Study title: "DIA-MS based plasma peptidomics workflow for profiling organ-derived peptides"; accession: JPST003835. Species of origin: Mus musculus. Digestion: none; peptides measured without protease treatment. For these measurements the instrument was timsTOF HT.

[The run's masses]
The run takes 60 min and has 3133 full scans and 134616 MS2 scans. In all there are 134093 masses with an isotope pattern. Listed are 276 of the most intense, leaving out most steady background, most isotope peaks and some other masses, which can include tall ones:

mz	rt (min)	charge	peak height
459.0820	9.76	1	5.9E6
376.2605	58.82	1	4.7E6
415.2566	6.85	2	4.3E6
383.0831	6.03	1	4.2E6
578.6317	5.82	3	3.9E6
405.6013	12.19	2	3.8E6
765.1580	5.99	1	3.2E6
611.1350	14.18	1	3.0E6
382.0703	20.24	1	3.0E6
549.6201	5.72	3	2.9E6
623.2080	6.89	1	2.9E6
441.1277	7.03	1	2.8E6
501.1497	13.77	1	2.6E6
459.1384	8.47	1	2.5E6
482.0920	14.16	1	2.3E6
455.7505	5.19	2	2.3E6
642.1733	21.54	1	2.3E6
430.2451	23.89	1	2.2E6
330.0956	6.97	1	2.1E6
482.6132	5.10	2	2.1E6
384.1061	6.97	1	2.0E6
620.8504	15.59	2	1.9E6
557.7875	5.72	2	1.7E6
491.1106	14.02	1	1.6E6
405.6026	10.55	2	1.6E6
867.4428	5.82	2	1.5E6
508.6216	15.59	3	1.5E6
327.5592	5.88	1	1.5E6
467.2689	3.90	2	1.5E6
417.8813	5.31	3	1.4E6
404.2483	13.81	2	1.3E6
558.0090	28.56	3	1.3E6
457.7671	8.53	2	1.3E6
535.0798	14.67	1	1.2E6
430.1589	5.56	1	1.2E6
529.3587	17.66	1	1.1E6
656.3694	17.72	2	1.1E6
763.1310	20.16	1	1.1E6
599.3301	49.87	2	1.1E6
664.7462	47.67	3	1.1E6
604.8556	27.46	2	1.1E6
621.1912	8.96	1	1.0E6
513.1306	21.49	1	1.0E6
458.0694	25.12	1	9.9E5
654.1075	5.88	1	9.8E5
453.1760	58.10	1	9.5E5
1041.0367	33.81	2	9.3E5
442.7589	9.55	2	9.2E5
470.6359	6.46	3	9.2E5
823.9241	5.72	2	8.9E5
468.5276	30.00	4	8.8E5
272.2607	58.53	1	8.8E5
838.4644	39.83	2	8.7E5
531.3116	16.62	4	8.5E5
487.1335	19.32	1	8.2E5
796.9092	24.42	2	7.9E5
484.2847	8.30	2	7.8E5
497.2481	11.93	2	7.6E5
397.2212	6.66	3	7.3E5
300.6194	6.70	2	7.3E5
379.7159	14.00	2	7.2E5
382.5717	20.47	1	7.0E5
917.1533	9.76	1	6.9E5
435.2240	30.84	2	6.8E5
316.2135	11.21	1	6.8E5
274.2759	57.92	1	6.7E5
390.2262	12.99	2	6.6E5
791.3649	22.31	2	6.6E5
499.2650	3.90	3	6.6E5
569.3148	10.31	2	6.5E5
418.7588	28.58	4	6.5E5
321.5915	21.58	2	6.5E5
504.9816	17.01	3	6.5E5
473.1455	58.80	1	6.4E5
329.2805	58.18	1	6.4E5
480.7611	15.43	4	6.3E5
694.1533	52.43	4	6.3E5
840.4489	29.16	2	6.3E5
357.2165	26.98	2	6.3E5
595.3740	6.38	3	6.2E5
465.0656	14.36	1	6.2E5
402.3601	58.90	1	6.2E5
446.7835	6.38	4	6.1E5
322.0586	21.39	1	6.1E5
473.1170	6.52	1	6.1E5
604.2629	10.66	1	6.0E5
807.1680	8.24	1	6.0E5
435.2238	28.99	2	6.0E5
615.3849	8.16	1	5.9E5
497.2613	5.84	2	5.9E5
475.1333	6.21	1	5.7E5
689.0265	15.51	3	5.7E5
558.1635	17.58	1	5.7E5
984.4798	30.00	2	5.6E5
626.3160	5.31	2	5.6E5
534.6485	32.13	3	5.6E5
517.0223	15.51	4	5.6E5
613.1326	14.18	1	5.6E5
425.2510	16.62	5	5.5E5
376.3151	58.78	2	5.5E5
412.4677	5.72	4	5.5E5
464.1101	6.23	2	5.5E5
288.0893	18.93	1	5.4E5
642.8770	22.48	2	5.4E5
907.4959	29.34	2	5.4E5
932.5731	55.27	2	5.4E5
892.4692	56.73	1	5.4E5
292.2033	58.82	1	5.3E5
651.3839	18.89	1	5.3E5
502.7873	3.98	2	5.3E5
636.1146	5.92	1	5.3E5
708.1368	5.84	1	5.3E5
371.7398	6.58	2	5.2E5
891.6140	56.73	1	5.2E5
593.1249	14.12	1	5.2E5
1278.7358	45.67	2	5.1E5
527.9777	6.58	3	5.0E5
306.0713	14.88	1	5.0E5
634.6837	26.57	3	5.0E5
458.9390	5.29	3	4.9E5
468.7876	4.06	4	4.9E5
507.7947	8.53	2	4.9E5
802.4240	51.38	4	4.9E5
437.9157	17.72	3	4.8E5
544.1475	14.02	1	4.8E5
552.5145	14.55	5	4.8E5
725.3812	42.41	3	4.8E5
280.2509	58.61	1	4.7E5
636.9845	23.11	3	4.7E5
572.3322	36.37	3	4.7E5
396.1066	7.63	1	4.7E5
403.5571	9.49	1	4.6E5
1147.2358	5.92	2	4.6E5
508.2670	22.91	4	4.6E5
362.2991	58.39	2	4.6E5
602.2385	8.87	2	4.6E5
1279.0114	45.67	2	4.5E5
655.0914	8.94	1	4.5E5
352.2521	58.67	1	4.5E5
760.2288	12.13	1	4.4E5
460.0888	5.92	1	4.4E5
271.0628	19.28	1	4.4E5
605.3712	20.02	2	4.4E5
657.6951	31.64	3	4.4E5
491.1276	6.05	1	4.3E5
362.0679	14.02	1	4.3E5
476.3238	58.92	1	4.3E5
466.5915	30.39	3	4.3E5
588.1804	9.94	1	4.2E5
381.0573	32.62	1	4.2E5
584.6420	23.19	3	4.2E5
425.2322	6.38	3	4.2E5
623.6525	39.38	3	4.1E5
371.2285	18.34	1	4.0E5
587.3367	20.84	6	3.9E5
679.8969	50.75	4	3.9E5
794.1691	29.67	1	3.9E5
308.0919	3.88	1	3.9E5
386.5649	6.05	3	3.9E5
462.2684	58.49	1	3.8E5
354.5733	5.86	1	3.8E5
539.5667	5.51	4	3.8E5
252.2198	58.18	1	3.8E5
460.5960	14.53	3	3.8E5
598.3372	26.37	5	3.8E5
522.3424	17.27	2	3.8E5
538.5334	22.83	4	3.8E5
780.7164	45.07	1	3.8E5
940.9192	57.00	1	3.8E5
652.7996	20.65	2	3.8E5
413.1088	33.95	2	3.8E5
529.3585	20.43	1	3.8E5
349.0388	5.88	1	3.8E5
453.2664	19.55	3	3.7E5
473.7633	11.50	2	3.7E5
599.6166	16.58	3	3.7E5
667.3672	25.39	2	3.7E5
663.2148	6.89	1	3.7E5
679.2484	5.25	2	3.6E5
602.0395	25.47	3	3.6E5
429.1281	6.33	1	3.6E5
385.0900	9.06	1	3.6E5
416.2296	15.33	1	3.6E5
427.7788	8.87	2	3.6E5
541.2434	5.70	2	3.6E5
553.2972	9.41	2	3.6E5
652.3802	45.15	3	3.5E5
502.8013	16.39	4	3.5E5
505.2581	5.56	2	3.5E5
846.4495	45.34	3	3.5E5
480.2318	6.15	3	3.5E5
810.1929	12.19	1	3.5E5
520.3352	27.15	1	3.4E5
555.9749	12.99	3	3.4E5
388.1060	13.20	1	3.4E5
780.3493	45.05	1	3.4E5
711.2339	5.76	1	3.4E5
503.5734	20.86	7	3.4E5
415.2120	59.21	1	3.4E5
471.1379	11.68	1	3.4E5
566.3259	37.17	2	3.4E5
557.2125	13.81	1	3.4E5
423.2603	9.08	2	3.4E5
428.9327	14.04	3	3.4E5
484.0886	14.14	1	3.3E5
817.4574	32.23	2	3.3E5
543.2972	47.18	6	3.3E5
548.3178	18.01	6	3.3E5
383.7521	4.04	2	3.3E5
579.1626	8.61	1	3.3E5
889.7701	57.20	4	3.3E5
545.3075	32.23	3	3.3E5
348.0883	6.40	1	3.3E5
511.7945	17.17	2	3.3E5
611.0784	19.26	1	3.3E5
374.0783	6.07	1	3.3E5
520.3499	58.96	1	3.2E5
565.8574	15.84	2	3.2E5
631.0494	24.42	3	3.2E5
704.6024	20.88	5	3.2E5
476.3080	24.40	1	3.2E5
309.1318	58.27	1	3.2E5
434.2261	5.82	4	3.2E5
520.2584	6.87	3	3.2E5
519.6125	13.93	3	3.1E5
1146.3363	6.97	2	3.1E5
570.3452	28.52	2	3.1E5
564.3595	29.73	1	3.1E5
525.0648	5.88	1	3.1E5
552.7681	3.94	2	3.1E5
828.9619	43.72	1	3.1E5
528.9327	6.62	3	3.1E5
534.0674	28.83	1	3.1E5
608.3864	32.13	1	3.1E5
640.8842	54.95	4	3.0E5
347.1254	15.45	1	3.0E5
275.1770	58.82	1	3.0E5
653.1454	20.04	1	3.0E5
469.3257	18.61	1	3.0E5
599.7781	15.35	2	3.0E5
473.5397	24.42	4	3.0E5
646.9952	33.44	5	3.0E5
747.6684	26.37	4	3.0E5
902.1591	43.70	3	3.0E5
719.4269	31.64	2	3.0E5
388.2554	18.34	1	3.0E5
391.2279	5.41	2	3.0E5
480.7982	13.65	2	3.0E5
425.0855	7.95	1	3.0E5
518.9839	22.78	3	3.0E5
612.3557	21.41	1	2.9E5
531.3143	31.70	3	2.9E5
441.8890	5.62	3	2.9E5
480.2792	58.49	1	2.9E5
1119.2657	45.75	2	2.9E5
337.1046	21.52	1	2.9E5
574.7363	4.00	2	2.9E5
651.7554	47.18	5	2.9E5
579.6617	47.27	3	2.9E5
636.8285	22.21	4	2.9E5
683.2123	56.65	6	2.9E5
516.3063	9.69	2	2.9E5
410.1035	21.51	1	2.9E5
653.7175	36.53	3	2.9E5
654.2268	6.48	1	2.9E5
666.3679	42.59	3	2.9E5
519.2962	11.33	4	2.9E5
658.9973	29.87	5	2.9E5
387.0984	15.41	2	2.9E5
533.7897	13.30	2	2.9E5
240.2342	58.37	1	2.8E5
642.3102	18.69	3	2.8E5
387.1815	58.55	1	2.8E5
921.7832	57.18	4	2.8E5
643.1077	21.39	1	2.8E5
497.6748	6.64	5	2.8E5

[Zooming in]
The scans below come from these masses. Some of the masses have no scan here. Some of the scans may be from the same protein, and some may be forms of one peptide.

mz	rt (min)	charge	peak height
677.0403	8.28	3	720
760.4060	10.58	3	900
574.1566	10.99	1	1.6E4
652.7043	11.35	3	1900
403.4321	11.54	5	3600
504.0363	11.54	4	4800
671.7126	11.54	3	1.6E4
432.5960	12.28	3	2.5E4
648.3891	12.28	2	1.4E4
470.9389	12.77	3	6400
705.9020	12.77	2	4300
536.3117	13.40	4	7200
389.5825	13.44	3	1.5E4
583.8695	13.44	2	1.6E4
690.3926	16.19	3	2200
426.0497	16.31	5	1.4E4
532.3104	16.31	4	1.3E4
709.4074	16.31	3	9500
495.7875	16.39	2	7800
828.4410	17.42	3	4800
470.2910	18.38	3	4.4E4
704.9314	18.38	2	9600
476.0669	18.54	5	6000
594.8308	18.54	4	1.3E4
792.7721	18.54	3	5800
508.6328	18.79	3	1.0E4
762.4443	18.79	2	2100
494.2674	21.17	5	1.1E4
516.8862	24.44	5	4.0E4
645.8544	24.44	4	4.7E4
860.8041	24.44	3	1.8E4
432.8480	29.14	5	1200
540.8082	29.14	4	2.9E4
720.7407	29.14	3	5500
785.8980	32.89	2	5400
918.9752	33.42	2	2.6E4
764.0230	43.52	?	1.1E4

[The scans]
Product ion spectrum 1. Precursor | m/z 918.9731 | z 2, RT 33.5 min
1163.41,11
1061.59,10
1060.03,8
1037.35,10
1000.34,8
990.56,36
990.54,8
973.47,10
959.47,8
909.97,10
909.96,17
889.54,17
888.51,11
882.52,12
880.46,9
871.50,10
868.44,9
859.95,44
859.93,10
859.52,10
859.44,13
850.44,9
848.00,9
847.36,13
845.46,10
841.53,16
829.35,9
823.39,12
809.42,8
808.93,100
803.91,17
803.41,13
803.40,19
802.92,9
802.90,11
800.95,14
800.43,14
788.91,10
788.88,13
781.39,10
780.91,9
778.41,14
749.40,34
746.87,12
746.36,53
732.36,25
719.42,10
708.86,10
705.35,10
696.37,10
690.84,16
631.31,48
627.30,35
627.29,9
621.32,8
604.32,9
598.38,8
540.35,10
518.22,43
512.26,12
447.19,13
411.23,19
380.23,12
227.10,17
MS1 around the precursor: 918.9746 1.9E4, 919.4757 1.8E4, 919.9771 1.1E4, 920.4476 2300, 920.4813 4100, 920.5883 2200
Peptide: GYPEALTDPAYKGQILT
Assignment confidence: 99%
Protein: Carbamoyl-phosphate synthase [ammonia], mitochondrial (Cps1, Q8C196)
Labelled peaks:
ion	m/z
PEAL internal	411.23
b4	447.19
b5	518.22
b6	631.31
b7	732.36
b14++	746.36
y15-NH3++	800.43
b15++	802.90
b15++ iso1	803.40
y15++	808.93
b16-H2O++	850.44
b16++	859.44
precursor-H2O++	909.97
y9	990.56

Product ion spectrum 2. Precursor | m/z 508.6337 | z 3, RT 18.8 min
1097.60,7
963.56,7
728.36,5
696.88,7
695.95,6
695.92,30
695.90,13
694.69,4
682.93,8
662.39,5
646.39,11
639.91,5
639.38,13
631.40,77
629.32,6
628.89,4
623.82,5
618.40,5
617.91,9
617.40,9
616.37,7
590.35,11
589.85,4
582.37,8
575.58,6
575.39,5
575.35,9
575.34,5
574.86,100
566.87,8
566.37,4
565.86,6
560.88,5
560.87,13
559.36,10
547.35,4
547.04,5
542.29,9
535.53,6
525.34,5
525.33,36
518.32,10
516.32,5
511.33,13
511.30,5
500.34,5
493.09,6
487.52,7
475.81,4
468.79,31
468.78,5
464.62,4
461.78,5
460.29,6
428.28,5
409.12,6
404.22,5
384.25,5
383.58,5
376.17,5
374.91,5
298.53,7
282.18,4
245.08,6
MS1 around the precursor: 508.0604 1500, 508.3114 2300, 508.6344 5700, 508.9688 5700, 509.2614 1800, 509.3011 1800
Peptide: LSVKAKTAHIVLED
Assignment confidence: 99%
Protein: Carbamoyl-phosphate synthase [ammonia], mitochondrial (Cps1, Q8C196)
Labelled peaks:
ion	m/z
y2-H2O	245.08
b3-H2O	282.18
y3	376.17
b4	428.28
b9++	468.79
b10-H2O++	516.32
b10++	525.33
b11-H2O++	565.86
b11++	574.86
b12++	631.40
y12++	662.39
b13++	695.92

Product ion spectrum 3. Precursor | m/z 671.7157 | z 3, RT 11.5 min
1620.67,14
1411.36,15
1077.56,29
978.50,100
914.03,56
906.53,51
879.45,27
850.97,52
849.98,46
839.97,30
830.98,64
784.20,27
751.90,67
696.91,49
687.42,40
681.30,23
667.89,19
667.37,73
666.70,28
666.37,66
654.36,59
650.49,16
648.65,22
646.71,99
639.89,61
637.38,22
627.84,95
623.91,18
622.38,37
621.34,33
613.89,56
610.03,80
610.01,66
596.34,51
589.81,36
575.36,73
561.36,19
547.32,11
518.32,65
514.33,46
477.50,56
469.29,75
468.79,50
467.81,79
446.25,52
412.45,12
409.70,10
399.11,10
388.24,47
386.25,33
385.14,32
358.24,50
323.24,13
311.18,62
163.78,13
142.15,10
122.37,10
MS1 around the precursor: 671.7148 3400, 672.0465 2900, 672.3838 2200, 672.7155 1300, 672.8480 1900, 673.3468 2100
Peptide: SVKAKTAHIVLEDGTKMKG
Assignment confidence: 90%
Protein: Carbamoyl-phosphate synthase [ammonia], mitochondrial (Cps1, Q8C196)
Labelled peaks:
ion	m/z
b4	386.25
KMK internal	388.24
y4-NH3	446.25
b9++	468.79
b5	514.33
b10++	518.32
y6	621.34
b13++	696.91
b16-H2O++	830.98
b16++	839.97
y16++	849.98
y17++	914.03
y9	978.50
y10	1077.56

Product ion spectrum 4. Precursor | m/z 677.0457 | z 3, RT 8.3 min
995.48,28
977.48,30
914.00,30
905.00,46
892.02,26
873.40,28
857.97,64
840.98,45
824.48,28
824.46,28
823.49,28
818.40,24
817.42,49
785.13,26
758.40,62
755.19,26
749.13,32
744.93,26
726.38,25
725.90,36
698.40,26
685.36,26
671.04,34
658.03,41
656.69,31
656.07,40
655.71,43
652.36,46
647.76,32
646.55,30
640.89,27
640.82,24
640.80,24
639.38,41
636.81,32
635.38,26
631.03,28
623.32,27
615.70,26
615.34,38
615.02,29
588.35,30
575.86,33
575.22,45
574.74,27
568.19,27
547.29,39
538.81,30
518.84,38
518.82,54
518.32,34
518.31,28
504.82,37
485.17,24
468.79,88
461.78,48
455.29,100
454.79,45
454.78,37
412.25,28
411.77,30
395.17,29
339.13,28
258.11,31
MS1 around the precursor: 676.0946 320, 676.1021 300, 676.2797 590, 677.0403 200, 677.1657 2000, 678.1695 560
Compared with scan 3, this peptide measures about 15.99 Da heavier. The peaks in common include scan 3's b9++ and b10++. Shifted by that mass, divided by the ion's charge: that scan's y16++ to 857.97.
Peptide: SVKAKTAHIVLEDGTKM(+15.99)KG
Assignment confidence: 90%
Protein: Carbamoyl-phosphate synthase [ammonia], mitochondrial (Cps1, Q8C196)
Labelled peaks:
ion	m/z
b8++	412.25
IVLE internal	455.29
b9++	468.79
b10++	518.32
y10++	547.29
y17+++	615.02
b12++	639.38
precursor-H2O+++	671.04
y14++	758.40
b8	823.49
y16++	857.97
b17-NH3++	905.00
y9-NH3	977.48

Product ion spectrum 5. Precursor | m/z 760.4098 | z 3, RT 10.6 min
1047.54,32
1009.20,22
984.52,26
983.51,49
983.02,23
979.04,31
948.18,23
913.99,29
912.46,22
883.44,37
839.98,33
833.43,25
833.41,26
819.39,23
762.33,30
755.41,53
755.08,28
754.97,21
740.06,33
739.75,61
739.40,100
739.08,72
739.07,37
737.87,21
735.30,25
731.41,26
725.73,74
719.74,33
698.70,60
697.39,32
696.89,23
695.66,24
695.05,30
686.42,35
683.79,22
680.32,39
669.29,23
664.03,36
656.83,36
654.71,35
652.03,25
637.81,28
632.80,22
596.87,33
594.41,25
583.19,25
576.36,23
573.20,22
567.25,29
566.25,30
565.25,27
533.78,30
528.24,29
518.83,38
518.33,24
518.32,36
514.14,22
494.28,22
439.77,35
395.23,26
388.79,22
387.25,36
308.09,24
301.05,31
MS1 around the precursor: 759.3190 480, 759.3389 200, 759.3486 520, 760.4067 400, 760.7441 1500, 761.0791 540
Compared with scan 4, this peptide measures about 250.09 Da heavier. The peaks in common include scan 4's b10++. Shifted by that mass, divided by the ion's charge: scan 4's y14++ to 883.44 (y16++ here), y16++ to 983.02 (y18++ here).
Peptide: SVKAKTAHIVLEDGTKM(+15.99)KGYS
Assignment confidence: 90%
Protein: Carbamoyl-phosphate synthase [ammonia], mitochondrial (Cps1, Q8C196)
Labelled peaks:
ion	m/z
b10++	518.32
y10++	566.25
b7	686.42
b13++	696.89
b13++ iso1	697.39
precursor-CH4SO+++	739.08
b16++	839.98
y16++	883.44
y18++	983.02

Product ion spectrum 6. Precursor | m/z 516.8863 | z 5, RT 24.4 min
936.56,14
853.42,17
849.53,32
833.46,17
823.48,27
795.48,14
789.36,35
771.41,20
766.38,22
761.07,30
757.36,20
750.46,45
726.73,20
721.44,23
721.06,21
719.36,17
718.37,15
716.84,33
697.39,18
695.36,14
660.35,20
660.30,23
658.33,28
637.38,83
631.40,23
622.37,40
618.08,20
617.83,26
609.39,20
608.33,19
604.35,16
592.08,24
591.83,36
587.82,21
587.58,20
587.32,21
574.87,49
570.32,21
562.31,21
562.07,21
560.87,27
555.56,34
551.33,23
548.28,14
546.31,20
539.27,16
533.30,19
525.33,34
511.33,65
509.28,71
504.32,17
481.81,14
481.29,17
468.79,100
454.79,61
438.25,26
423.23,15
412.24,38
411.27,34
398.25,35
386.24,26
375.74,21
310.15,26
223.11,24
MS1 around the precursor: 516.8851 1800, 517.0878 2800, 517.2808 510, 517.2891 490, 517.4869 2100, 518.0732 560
Relative to scan 2, this peptide measures about 1056.52 Da heavier. Recurring here: scan 2's b9++, b10++, b11++ and b12++.
Peptide: LSVKAKTAHIVLEDGTKMKGYSFG
Assignment confidence: 90%
Protein: Carbamoyl-phosphate synthase [ammonia], mitochondrial (Cps1, Q8C196)
Labelled peaks:
ion	m/z
y2	223.11
TAH internal	310.15
SVKA internal	386.24
TAHI internal	423.23
KTAH internal	438.25
b9++	468.79
b10++	525.33
b11++	574.87
b12++	631.40
y6	658.33
y12++	660.30
y13++	716.84
y20+++	718.37
y21+++	761.07
y14++	766.38
y7	789.36
b16-H2O++	823.48
b9	936.56

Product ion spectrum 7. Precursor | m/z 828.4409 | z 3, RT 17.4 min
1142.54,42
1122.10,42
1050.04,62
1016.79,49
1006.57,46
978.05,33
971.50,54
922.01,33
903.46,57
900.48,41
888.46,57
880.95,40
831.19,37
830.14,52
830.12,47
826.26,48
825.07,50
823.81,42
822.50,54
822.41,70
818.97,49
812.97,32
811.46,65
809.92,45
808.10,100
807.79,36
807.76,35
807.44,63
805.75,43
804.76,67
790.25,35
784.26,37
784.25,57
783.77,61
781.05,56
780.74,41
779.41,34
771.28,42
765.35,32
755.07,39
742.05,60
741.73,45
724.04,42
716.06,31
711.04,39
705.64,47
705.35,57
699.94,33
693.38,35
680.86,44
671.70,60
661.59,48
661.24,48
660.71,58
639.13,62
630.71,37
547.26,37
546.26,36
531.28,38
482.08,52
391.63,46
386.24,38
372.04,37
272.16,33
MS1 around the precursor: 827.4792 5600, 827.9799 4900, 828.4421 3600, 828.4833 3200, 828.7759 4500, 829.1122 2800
Peptide: SVKAKTAHIVLEDGTKM(+15.99)KGYSFG
Assignment confidence: 60%
Protein: Carbamoyl-phosphate synthase [ammonia], mitochondrial (Cps1, Q8C196), if the peptide is right
Labelled peaks:
ion	m/z
b4	386.24
y10++	546.26
y15-NH3++	822.41
b21-H2O++	1122.10
y11-CH4SO	1142.54

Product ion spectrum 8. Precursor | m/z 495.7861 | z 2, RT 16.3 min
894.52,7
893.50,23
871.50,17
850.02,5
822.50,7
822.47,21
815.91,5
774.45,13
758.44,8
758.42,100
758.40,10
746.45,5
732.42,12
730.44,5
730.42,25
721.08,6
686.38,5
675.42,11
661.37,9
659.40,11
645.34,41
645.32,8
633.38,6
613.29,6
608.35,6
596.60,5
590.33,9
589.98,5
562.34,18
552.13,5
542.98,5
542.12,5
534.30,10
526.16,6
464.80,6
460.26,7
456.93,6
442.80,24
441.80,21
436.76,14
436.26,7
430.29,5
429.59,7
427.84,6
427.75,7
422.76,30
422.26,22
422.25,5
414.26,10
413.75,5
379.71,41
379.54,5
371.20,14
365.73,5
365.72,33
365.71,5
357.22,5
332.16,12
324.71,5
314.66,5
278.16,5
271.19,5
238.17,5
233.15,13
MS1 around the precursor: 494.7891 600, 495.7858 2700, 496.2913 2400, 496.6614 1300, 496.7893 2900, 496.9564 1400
Peptide: PAYKGQILT
Assignment confidence: 99%
Protein: Carbamoyl-phosphate synthase [ammonia], mitochondrial (Cps1, Q8C196)
Labelled peaks:
ion	m/z
y2	233.15
b6-NH3++	314.66
b3	332.16
b7-NH3++	371.20
b7++	379.71
b8-NH3++	427.75
b8++	436.26
b4	460.26
b6	645.34
y6	659.40
a7	730.42
b7	758.42
y7	822.47
b8	871.50
y8	893.50

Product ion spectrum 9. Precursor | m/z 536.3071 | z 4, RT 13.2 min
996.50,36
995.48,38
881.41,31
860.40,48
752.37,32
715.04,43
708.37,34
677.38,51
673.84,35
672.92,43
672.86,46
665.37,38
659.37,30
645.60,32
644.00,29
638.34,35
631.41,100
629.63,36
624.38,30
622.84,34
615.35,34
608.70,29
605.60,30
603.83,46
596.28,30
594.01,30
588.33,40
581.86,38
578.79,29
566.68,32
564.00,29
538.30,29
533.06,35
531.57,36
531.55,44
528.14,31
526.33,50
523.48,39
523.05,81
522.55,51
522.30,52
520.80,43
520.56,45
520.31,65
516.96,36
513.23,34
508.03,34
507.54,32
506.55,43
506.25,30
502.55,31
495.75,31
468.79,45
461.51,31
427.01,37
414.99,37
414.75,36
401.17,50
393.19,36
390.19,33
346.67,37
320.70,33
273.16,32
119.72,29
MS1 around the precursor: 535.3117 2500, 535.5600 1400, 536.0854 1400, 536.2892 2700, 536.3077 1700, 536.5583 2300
Peptide: LSVKAKTAHIVLEDGTKM(+15.99)KG
Assignment confidence: 60%
Protein: Carbamoyl-phosphate synthase [ammonia], mitochondrial (Cps1, Q8C196), if the peptide is right
Labelled peaks:
ion	m/z
y17++++	461.51
b9++	468.79
y19++++	508.03
precursor-CH4SO++++	520.31
precursor-CH4SO++++ iso1	520.56
y11++	603.83
b12++	631.41
y7	752.37
y8	881.41

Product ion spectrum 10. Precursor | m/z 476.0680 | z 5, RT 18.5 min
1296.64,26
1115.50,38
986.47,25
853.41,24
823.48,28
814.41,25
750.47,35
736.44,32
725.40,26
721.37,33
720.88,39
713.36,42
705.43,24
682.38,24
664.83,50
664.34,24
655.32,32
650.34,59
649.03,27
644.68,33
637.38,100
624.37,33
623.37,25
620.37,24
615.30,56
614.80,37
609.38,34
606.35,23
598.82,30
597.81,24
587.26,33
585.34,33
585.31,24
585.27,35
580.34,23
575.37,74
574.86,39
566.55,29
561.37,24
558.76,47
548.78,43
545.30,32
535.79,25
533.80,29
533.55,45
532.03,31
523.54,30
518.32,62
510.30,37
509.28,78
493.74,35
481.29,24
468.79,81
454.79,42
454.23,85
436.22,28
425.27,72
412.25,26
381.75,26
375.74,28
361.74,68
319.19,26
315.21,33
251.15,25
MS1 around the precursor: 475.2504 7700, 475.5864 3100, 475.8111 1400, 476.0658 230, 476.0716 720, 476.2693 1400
Compared with scan 6, the neutral mass is about 204.09 Da lighter. The peaks in common include that scan's b9++ and b11++. Moved by the same mass, divided by the ion's charge: scan 6's y6 to 454.23 (y4 here), y7 to 585.27 (y5 here), y13++ to 614.80 (y11++ here), y14++ to 664.34 (y12++ here), y20+++ to 650.34 (y18+++ here).
Peptide: LSVKAKTAHIVLEDGTKMKGYS
Assignment confidence: 99%
Protein: Carbamoyl-phosphate synthase [ammonia], mitochondrial (Cps1, Q8C196)
Labelled peaks:
ion	m/z
y8++	436.22
y4	454.23
b9++	468.79
y9++	493.74
b11++	574.86
y5	585.27
y11++	614.80
y11++ iso1	615.30
y18+++	650.34
y12-H2O++	655.32
y12++	664.34
y6	713.36
y13++	720.88
y7	814.41
b16-H2O++	823.48
y8-H2O	853.41
y9	986.47
y10	1115.50

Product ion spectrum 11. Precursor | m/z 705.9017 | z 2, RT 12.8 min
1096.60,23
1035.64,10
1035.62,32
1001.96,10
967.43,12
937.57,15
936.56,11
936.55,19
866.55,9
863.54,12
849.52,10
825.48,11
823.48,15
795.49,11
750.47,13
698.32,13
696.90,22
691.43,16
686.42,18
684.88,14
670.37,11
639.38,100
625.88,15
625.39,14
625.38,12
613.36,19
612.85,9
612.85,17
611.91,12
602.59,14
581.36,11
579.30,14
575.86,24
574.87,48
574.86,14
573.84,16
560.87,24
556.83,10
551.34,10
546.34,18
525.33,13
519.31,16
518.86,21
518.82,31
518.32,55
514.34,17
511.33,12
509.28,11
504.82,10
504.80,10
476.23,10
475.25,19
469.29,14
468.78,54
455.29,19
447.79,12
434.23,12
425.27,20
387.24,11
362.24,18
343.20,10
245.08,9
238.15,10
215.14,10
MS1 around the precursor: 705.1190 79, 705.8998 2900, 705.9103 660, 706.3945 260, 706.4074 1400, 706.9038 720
Relative to scan 2, the neutral mass is about 113.09 Da lighter. Shifted by that mass, divided by the ion's charge: scan 2's b10++ to 468.78 (b9++ here), b11++ to 518.32 (b10++ here), b12++ to 574.86 (b11++ here), b13++ to 639.38 (b12++ here).
Peptide: SVKAKTAHIVLED
Assignment confidence: 99%
Protein: Carbamoyl-phosphate synthase [ammonia], mitochondrial (Cps1, Q8C196)
Labelled peaks:
ion	m/z
y2-H2O	245.08
IVLE internal	455.29
b9++	468.78
b5	514.34
b10++	518.32
b11++	574.86
y11++	612.85
b12++	639.38
b7	686.42
precursor-H2O++	696.90
a8	795.49
b8	823.48
b9	936.56
b10	1035.64
y10	1096.60

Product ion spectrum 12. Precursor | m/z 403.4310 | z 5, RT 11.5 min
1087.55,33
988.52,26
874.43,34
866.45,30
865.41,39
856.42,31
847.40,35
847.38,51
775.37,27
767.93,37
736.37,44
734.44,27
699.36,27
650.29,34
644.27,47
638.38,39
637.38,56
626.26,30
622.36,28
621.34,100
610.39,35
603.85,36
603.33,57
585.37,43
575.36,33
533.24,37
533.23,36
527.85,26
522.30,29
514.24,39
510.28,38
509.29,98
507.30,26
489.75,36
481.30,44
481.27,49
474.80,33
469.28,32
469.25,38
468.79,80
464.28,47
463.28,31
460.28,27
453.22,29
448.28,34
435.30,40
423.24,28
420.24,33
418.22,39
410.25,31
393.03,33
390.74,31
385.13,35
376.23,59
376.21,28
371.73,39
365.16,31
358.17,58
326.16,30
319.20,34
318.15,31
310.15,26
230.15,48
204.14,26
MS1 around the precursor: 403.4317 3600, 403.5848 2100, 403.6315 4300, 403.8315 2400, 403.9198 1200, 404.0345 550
Peptide: SVKAKTAHIVLEDGTKMKG
Assignment confidence: 90%
Protein: Carbamoyl-phosphate synthase [ammonia], mitochondrial (Cps1, Q8C196)
Labelled peaks:
ion	m/z
y2	204.14
y3-NH3	318.15
TAHI internal	423.24
b9-NH3++	460.28
y4	463.28
b9++	468.79
y9++	489.75
y6-H2O	603.33
y6	621.34
y7	736.37
y8-H2O	847.40
y8	865.41

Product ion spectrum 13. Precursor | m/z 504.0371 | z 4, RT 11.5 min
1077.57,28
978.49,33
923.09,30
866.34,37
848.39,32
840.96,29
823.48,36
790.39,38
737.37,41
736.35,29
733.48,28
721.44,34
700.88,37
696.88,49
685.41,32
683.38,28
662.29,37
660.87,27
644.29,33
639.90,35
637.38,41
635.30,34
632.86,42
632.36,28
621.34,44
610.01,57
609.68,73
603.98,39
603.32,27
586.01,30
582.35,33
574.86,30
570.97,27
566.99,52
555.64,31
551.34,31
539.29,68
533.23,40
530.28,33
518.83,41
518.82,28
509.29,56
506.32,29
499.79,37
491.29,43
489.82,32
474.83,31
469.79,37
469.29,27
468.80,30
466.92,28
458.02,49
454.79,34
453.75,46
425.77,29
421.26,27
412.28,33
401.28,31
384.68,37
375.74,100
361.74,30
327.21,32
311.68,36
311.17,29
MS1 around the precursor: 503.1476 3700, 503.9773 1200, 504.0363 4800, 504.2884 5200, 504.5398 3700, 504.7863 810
The same neutral mass as scan 3, at another charge and at about the same time. Recurring here: that scan's y6, y9 and y10.
Peptide: SVKAKTAHIVLEDGTKMKG
Assignment confidence: 99%
Protein: Carbamoyl-phosphate synthase [ammonia], mitochondrial (Cps1, Q8C196)
Labelled peaks:
ion	m/z
y6++	311.17
AHIV internal	421.26
y13+++	466.92
precursor-NH3++++	499.79
y10-H2O++	530.28
y10++	539.29
y16+++	566.99
b11++	574.86
y6-H2O	603.32
y17+++	609.68
y6	621.34
y7	736.35
b8	823.48
y16-H2O++	840.96
y8-NH3	848.39
y9	978.49
y10	1077.57

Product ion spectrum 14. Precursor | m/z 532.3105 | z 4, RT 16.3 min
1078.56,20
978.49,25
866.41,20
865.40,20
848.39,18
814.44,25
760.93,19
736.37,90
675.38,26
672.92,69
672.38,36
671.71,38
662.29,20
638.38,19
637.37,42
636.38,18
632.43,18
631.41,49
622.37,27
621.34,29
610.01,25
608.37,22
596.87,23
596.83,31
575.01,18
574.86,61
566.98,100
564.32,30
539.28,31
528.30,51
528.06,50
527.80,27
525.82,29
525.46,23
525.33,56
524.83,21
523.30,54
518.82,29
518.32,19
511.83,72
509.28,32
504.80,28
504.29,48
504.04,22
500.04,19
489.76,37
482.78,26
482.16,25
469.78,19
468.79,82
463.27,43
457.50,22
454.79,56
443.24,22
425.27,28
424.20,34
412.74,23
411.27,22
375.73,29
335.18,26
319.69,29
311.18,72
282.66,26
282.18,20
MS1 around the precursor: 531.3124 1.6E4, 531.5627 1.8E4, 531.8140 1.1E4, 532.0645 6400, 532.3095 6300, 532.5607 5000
Against scan 3, the neutral mass is about 113.09 Da heavier. Shared peaks include scan 3's y6 and y9. Shifted by that mass, divided by the ion's charge: scan 3's b9++ to 525.33 (b10++ here), b10++ to 574.86 (b11++ here).
Peptide: LSVKAKTAHIVLEDGTKMKG
Assignment confidence: 99%
Protein: Carbamoyl-phosphate synthase [ammonia], mitochondrial (Cps1, Q8C196)
Labelled peaks:
ion	m/z
b3-H2O	282.18
y5++	282.66
y6++	311.18
y3	335.18
y8-H2O++	424.20
y12+++	443.24
y4	463.27
b9++	468.79
y9++	489.76
y19++++	504.04
y19++++ iso1	504.29
b10++	525.33
precursor-H2O++++	527.80
precursor-NH3++++	528.06
precursor-NH3++++ iso1	528.30
y10++	539.28
y5	564.32
y16+++	566.98
b11++	574.86
y6	621.34
b12++	631.41
y19+++	671.71
y7	736.37
y15++	814.44
y8-NH3	848.39
y8	865.40
y9	978.49

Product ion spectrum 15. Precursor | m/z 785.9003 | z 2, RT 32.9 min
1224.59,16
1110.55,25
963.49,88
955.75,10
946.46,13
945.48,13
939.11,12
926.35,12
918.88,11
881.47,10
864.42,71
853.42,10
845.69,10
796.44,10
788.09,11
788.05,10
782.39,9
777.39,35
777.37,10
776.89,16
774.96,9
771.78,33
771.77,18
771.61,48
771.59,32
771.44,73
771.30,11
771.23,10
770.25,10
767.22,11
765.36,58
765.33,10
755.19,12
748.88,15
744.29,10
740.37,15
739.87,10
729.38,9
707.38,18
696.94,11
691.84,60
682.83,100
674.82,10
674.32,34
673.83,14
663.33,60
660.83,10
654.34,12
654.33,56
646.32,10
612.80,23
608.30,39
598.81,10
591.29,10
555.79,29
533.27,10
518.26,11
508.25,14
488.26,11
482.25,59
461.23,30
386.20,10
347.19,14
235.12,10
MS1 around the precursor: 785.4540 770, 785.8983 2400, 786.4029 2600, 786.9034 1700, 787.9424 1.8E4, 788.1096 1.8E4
Peptide: HPSSVAGEVVFNTGLG
Assignment confidence: 99%
Protein: Carbamoyl-phosphate synthase [ammonia], mitochondrial (Cps1, Q8C196)
Labelled peaks:
ion	m/z
b2	235.12
y4	347.19
NTGL internal	386.20
y5	461.23
b10++	482.25
b5	508.25
b11++	555.79
y6-NH3	591.29
y6	608.30
b12++	612.80
b13-H2O++	654.33
b13++	663.33
b14-H2O++	682.83
b14++	691.84
y7	707.38
b15-NH3++	739.87
b15-NH3++ iso1	740.37
b8	765.36
precursor-H2O++	776.89
precursor-NH3++	777.39
b9	864.42
b10-H2O	945.48
b10	963.49
b11	1110.55
b12	1224.59

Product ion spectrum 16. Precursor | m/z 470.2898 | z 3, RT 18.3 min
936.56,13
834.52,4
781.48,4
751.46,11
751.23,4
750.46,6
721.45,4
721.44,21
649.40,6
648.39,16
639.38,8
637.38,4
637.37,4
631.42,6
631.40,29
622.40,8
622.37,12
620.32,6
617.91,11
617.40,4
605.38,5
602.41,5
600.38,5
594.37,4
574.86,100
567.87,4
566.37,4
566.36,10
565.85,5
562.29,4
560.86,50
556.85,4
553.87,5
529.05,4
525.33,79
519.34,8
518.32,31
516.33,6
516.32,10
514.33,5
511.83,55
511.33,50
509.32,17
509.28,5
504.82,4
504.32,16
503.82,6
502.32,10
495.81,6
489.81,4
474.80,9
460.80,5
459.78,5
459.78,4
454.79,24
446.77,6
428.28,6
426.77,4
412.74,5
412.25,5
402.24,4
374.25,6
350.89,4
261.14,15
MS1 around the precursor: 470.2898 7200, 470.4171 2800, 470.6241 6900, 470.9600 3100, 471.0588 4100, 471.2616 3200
Compared with scan 2, this peptide measures about 115.03 Da lighter. Shared peaks include scan 2's b4, b10++, b11++ and b12++. Moved by the same mass: that scan's y3 to 261.14 (y2 here).
Peptide: LSVKAKTAHIVLE
Assignment confidence: 98%
Protein: Carbamoyl-phosphate synthase [ammonia], mitochondrial (Cps1, Q8C196)
Labelled peaks:
ion	m/z
y2	261.14
b4	428.28
y8-H2O++	446.77
b9-H2O++	459.78
b10-H2O++	516.32
b10++	525.33
b11-H2O++	565.85
b11-NH3++	566.36
b11++	574.86
b12-H2O++	622.40
b12++	631.40
y12-H2O++	639.38
y12++	648.39
b8-H2O	781.48
b9	936.56

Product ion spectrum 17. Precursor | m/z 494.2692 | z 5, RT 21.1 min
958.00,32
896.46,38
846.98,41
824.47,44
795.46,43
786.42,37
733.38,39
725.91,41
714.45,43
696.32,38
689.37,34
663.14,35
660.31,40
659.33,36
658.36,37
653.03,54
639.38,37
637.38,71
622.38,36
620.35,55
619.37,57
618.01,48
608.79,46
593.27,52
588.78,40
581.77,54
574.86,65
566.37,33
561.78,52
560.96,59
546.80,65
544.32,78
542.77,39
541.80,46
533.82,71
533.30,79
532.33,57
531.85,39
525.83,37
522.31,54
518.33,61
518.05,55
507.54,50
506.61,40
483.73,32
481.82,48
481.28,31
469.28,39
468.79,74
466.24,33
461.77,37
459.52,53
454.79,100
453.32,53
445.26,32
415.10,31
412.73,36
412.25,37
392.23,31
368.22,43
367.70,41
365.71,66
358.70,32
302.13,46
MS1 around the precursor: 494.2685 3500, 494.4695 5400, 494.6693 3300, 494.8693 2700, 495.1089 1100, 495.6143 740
Compared with scan 6, the neutral mass is about 113.09 Da lighter. Recurring here: that scan's y12++. Moved by the same mass, divided by the ion's charge: scan 6's b9++ to 412.25 (b8++ here), b10++ to 468.79 (b9++ here), b11++ to 518.33 (b10++ here), b12++ to 574.86 (b11++ here).
Peptide: SVKAKTAHIVLEDGTKMKGYSFG
Assignment confidence: 60%
Protein: Carbamoyl-phosphate synthase [ammonia], mitochondrial (Cps1, Q8C196), if the peptide is right
Labelled peaks:
ion	m/z
b8++	412.25
b9++	468.79
b10++	518.33
b11++	574.86
b12++	639.38
y12++	660.31

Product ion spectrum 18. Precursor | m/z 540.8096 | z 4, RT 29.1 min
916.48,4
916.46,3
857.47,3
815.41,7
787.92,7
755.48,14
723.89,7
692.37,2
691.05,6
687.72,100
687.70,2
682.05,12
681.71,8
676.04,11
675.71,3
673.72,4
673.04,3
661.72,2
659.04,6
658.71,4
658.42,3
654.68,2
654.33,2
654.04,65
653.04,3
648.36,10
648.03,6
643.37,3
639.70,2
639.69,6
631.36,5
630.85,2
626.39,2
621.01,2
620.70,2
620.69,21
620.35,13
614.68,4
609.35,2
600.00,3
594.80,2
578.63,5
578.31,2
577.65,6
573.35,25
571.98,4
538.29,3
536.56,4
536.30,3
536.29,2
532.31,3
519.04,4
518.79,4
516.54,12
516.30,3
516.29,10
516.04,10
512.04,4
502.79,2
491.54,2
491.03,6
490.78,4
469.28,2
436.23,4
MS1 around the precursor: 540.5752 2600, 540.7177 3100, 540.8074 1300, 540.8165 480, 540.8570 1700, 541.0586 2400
Peptide: VTTKRQWDFSRPGIRLLS
Assignment confidence: 99%
Protein: Carbamoyl-phosphate synthase [ammonia], mitochondrial (Cps1, Q8C196)
Labelled peaks:
ion	m/z
y16++++	490.78
y16++++ iso1	491.03
y17++++	516.04
y17++++ iso1	516.29
y17++++ iso2	516.54
precursor-H2O++++	536.30
precursor-NH3++++	536.56
y10++	573.35
y14+++	577.65
y15+++	620.35
y15+++ iso1	620.69
y11++	630.85
b16+++	648.03
b16+++ iso1	648.36
y16+++	654.04
y6	658.42
y17+++	687.72
y12++	723.89
y7	755.48
y13++	787.92
y14-NH3++	857.47

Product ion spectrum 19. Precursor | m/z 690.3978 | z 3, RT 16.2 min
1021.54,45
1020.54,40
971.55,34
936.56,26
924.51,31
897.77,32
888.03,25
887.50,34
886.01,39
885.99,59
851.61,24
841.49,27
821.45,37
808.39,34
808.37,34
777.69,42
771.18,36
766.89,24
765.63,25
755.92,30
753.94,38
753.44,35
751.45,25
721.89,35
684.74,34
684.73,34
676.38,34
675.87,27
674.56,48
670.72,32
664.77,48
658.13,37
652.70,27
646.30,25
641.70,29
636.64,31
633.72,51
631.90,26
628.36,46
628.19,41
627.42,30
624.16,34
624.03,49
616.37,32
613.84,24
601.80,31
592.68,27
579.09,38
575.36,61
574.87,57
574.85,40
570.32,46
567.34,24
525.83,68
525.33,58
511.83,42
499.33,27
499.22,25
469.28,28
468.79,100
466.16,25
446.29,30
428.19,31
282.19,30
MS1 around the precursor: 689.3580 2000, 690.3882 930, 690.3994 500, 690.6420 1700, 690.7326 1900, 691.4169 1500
Against scan 14, the neutral mass is about 57.04 Da lighter. Shared peaks include scan 14's b9++, b10++ and b11++. Moved by the same mass, divided by the ion's charge: that scan's y19+++ to 652.70 (y18+++ here).
Peptide: LSVKAKTAHIVLEDGTKMK
Assignment confidence: 90%
Protein: Carbamoyl-phosphate synthase [ammonia], mitochondrial (Cps1, Q8C196)
Labelled peaks:
ion	m/z
b9++	468.79
b5	499.33
b10++	525.33
b10++ iso1	525.83
b11++	574.87
b6	627.42
y18+++	652.70
precursor-NH3+++	684.73
y13++	721.89
b14++	753.44
b14++ iso1	753.94
y7	808.39
y15++	821.45
b9	936.56
y9	1020.54
y9 iso1	1021.54

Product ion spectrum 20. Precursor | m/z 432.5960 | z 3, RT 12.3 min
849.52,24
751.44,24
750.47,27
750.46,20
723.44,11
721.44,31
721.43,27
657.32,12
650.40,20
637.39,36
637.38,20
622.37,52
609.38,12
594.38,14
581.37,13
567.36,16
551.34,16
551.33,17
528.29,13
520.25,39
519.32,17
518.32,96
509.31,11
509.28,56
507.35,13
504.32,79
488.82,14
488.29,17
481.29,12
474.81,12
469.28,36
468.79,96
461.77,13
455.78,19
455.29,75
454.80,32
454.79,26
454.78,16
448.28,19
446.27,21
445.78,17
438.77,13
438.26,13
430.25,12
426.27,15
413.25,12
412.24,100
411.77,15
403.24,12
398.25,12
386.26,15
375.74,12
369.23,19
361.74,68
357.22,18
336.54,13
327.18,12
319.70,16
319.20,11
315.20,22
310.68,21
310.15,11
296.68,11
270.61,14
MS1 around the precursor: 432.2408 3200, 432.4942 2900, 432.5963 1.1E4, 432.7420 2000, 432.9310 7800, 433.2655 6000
Compared with scan 16, this peptide measures about 113.08 Da lighter. Shifted by that mass, divided by the ion's charge: scan 16's b4 to 315.20 (b3 here), b10++ to 468.79 (b9++ here), b11++ to 518.32 (b10++ here).
Peptide: SVKAKTAHIVLE
Assignment confidence: 90%
Protein: Carbamoyl-phosphate synthase [ammonia], mitochondrial (Cps1, Q8C196)
Labelled peaks:
ion	m/z
b3	315.20
b8-H2O++	403.24
b8++	412.24
y4-H2O	455.29
y8++	455.78
b9++	468.79
b10-H2O++	509.31
b10++	518.32

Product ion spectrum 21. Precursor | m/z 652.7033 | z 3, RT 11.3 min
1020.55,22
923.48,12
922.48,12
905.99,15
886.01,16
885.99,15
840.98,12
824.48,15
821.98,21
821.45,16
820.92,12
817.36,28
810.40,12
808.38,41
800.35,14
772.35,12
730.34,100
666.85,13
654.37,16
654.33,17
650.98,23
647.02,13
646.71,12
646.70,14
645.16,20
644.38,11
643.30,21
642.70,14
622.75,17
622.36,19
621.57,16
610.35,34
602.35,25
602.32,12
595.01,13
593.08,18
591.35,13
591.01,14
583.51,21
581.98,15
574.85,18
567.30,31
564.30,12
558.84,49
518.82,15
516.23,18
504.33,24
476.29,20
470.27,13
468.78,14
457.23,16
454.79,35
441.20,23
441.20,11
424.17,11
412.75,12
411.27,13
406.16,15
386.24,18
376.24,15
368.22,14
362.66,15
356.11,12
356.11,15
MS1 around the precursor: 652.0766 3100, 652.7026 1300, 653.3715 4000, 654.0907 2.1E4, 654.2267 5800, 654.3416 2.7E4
Relative to scan 3, this peptide measures about 57.04 Da lighter. Shared peaks include scan 3's b4 and b9++. Moved by the same mass, divided by the ion's charge: that scan's y10 to 1020.55 (y9 here), y16++ to 821.45 (y15++ here).
Peptide: SVKAKTAHIVLEDGTKMK
Assignment confidence: 60%
Protein: Carbamoyl-phosphate synthase [ammonia], mitochondrial (Cps1, Q8C196), if the peptide is right
Labelled peaks:
ion	m/z
b4-H2O	368.22
b4	386.24
b9++	468.78
b11++	574.85
precursor-H2O+++	646.70
precursor-NH3+++	647.02
y7	808.38
y15++	821.45
y9	1020.55

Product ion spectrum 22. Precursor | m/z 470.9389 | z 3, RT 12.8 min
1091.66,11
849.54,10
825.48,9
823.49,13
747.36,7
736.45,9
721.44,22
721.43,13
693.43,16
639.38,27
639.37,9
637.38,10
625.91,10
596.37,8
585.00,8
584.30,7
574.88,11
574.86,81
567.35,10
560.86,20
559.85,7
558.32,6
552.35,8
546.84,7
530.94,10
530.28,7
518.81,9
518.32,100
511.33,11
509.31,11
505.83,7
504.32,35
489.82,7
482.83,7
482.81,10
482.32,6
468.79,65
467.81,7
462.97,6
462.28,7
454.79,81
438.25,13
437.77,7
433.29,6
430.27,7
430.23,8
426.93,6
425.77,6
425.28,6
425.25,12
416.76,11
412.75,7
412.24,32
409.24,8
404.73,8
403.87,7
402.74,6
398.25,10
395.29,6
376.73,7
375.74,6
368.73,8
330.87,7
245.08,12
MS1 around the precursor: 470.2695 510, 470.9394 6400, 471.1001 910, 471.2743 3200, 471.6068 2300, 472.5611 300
Same neutral mass as scan 11, at another charge and at about the same time. The peaks in common include that scan's b8, b9++, b10++, b11++ and b12++.
Peptide: SVKAKTAHIVLED
Assignment confidence: 90%
Protein: Carbamoyl-phosphate synthase [ammonia], mitochondrial (Cps1, Q8C196)
Labelled peaks:
ion	m/z
y2-H2O	245.08
b8++	412.24
KTAH internal	438.25
b9++	468.79
b10-H2O++	509.31
b10++	518.32
b11++	574.86
b12++	639.38
b8	823.49

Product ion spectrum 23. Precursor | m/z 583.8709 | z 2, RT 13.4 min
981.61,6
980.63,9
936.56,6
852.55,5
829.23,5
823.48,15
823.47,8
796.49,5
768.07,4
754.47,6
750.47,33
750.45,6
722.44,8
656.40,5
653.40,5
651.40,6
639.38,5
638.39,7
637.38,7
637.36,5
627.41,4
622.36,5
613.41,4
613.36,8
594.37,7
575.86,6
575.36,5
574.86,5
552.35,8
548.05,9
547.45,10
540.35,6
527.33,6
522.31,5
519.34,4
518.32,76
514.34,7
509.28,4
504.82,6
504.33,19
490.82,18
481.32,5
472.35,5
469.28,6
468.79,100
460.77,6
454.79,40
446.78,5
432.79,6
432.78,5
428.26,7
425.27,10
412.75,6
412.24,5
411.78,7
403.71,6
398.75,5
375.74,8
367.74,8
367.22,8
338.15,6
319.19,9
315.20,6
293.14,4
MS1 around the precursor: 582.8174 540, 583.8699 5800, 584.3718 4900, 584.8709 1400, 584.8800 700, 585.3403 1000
Compared with scan 20, this peptide measures about 129.04 Da lighter. The peaks in common include scan 20's b3, b8++, b9++ and b10++.
Peptide: SVKAKTAHIVL
Assignment confidence: 99%
Protein: Carbamoyl-phosphate synthase [ammonia], mitochondrial (Cps1, Q8C196)
Labelled peaks:
ion	m/z
b3	315.20
b8++	412.24
b9++	468.79
y4	481.32
y9++	490.82
b5	514.34
b10++	518.32
y10++	540.35
y5	552.35
precursor-H2O++	574.86
precursor-NH3++	575.36
precursor-NH3++ iso1	575.86
y6	653.40
b8	823.48
y8	852.55
b9	936.56
y9	980.63

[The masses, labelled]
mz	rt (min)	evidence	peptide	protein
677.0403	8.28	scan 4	SVKAKTAHIVLEDGTKM(+15.99)KG	Cps1
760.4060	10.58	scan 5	SVKAKTAHIVLEDGTKM(+15.99)KGYS	Cps1
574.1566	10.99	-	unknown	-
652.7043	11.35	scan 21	SVKAKTAHIVLEDGTKMK (uncertain)	Cps1, if the peptide is right
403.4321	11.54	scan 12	SVKAKTAHIVLEDGTKMKG	Cps1
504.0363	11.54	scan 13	SVKAKTAHIVLEDGTKMKG	Cps1
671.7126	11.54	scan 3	SVKAKTAHIVLEDGTKMKG	Cps1
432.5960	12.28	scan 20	SVKAKTAHIVLE	Cps1
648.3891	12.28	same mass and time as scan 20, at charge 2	SVKAKTAHIVLE	Cps1
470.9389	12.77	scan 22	SVKAKTAHIVLED	Cps1
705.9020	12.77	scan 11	SVKAKTAHIVLED	Cps1
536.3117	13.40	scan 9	LSVKAKTAHIVLEDGTKM(+15.99)KG (uncertain)	Cps1, if the peptide is right
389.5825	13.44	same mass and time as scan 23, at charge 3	SVKAKTAHIVL	Cps1
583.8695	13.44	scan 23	SVKAKTAHIVL	Cps1
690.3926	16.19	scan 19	LSVKAKTAHIVLEDGTKMK	Cps1
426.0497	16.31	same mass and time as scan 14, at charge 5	LSVKAKTAHIVLEDGTKMKG	Cps1
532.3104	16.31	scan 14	LSVKAKTAHIVLEDGTKMKG	Cps1
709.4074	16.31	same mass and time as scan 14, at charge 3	LSVKAKTAHIVLEDGTKMKG	Cps1
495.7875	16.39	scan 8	PAYKGQILT	Cps1
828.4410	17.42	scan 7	SVKAKTAHIVLEDGTKM(+15.99)KGYSFG (uncertain)	Cps1, if the peptide is right
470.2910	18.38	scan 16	LSVKAKTAHIVLE	Cps1
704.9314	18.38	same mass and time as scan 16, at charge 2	LSVKAKTAHIVLE	Cps1
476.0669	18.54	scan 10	LSVKAKTAHIVLEDGTKMKGYS	Cps1
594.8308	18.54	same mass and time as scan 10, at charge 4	LSVKAKTAHIVLEDGTKMKGYS	Cps1
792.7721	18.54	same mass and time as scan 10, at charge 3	LSVKAKTAHIVLEDGTKMKGYS	Cps1
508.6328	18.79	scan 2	LSVKAKTAHIVLED	Cps1
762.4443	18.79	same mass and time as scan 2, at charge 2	LSVKAKTAHIVLED	Cps1
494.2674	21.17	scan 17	SVKAKTAHIVLEDGTKMKGYSFG (uncertain)	Cps1, if the peptide is right
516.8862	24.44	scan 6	LSVKAKTAHIVLEDGTKMKGYSFG	Cps1
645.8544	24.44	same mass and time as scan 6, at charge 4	LSVKAKTAHIVLEDGTKMKGYSFG	Cps1
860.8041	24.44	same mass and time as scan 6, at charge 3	LSVKAKTAHIVLEDGTKMKGYSFG	Cps1
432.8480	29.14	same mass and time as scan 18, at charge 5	VTTKRQWDFSRPGIRLLS	Cps1
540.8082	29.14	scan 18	VTTKRQWDFSRPGIRLLS	Cps1
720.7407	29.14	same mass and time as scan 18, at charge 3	VTTKRQWDFSRPGIRLLS	Cps1
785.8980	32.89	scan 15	HPSSVAGEVVFNTGLG	Cps1
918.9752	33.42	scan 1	GYPEALTDPAYKGQILT	Cps1
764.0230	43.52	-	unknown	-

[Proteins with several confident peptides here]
- Scans 1, 2, 3, 4, 5, 6, 8, 10, 11, 12, 13, 14, 15, 16, 18, 19, 20, 22 and 23: 15 peptides of Carbamoyl-phosphate synthase [ammonia], mitochondrial (Cps1, Q8C196). These scans cover residues 23-95 of its 1500 residues. Scans 7, 9, 17 and 21 may belong here too.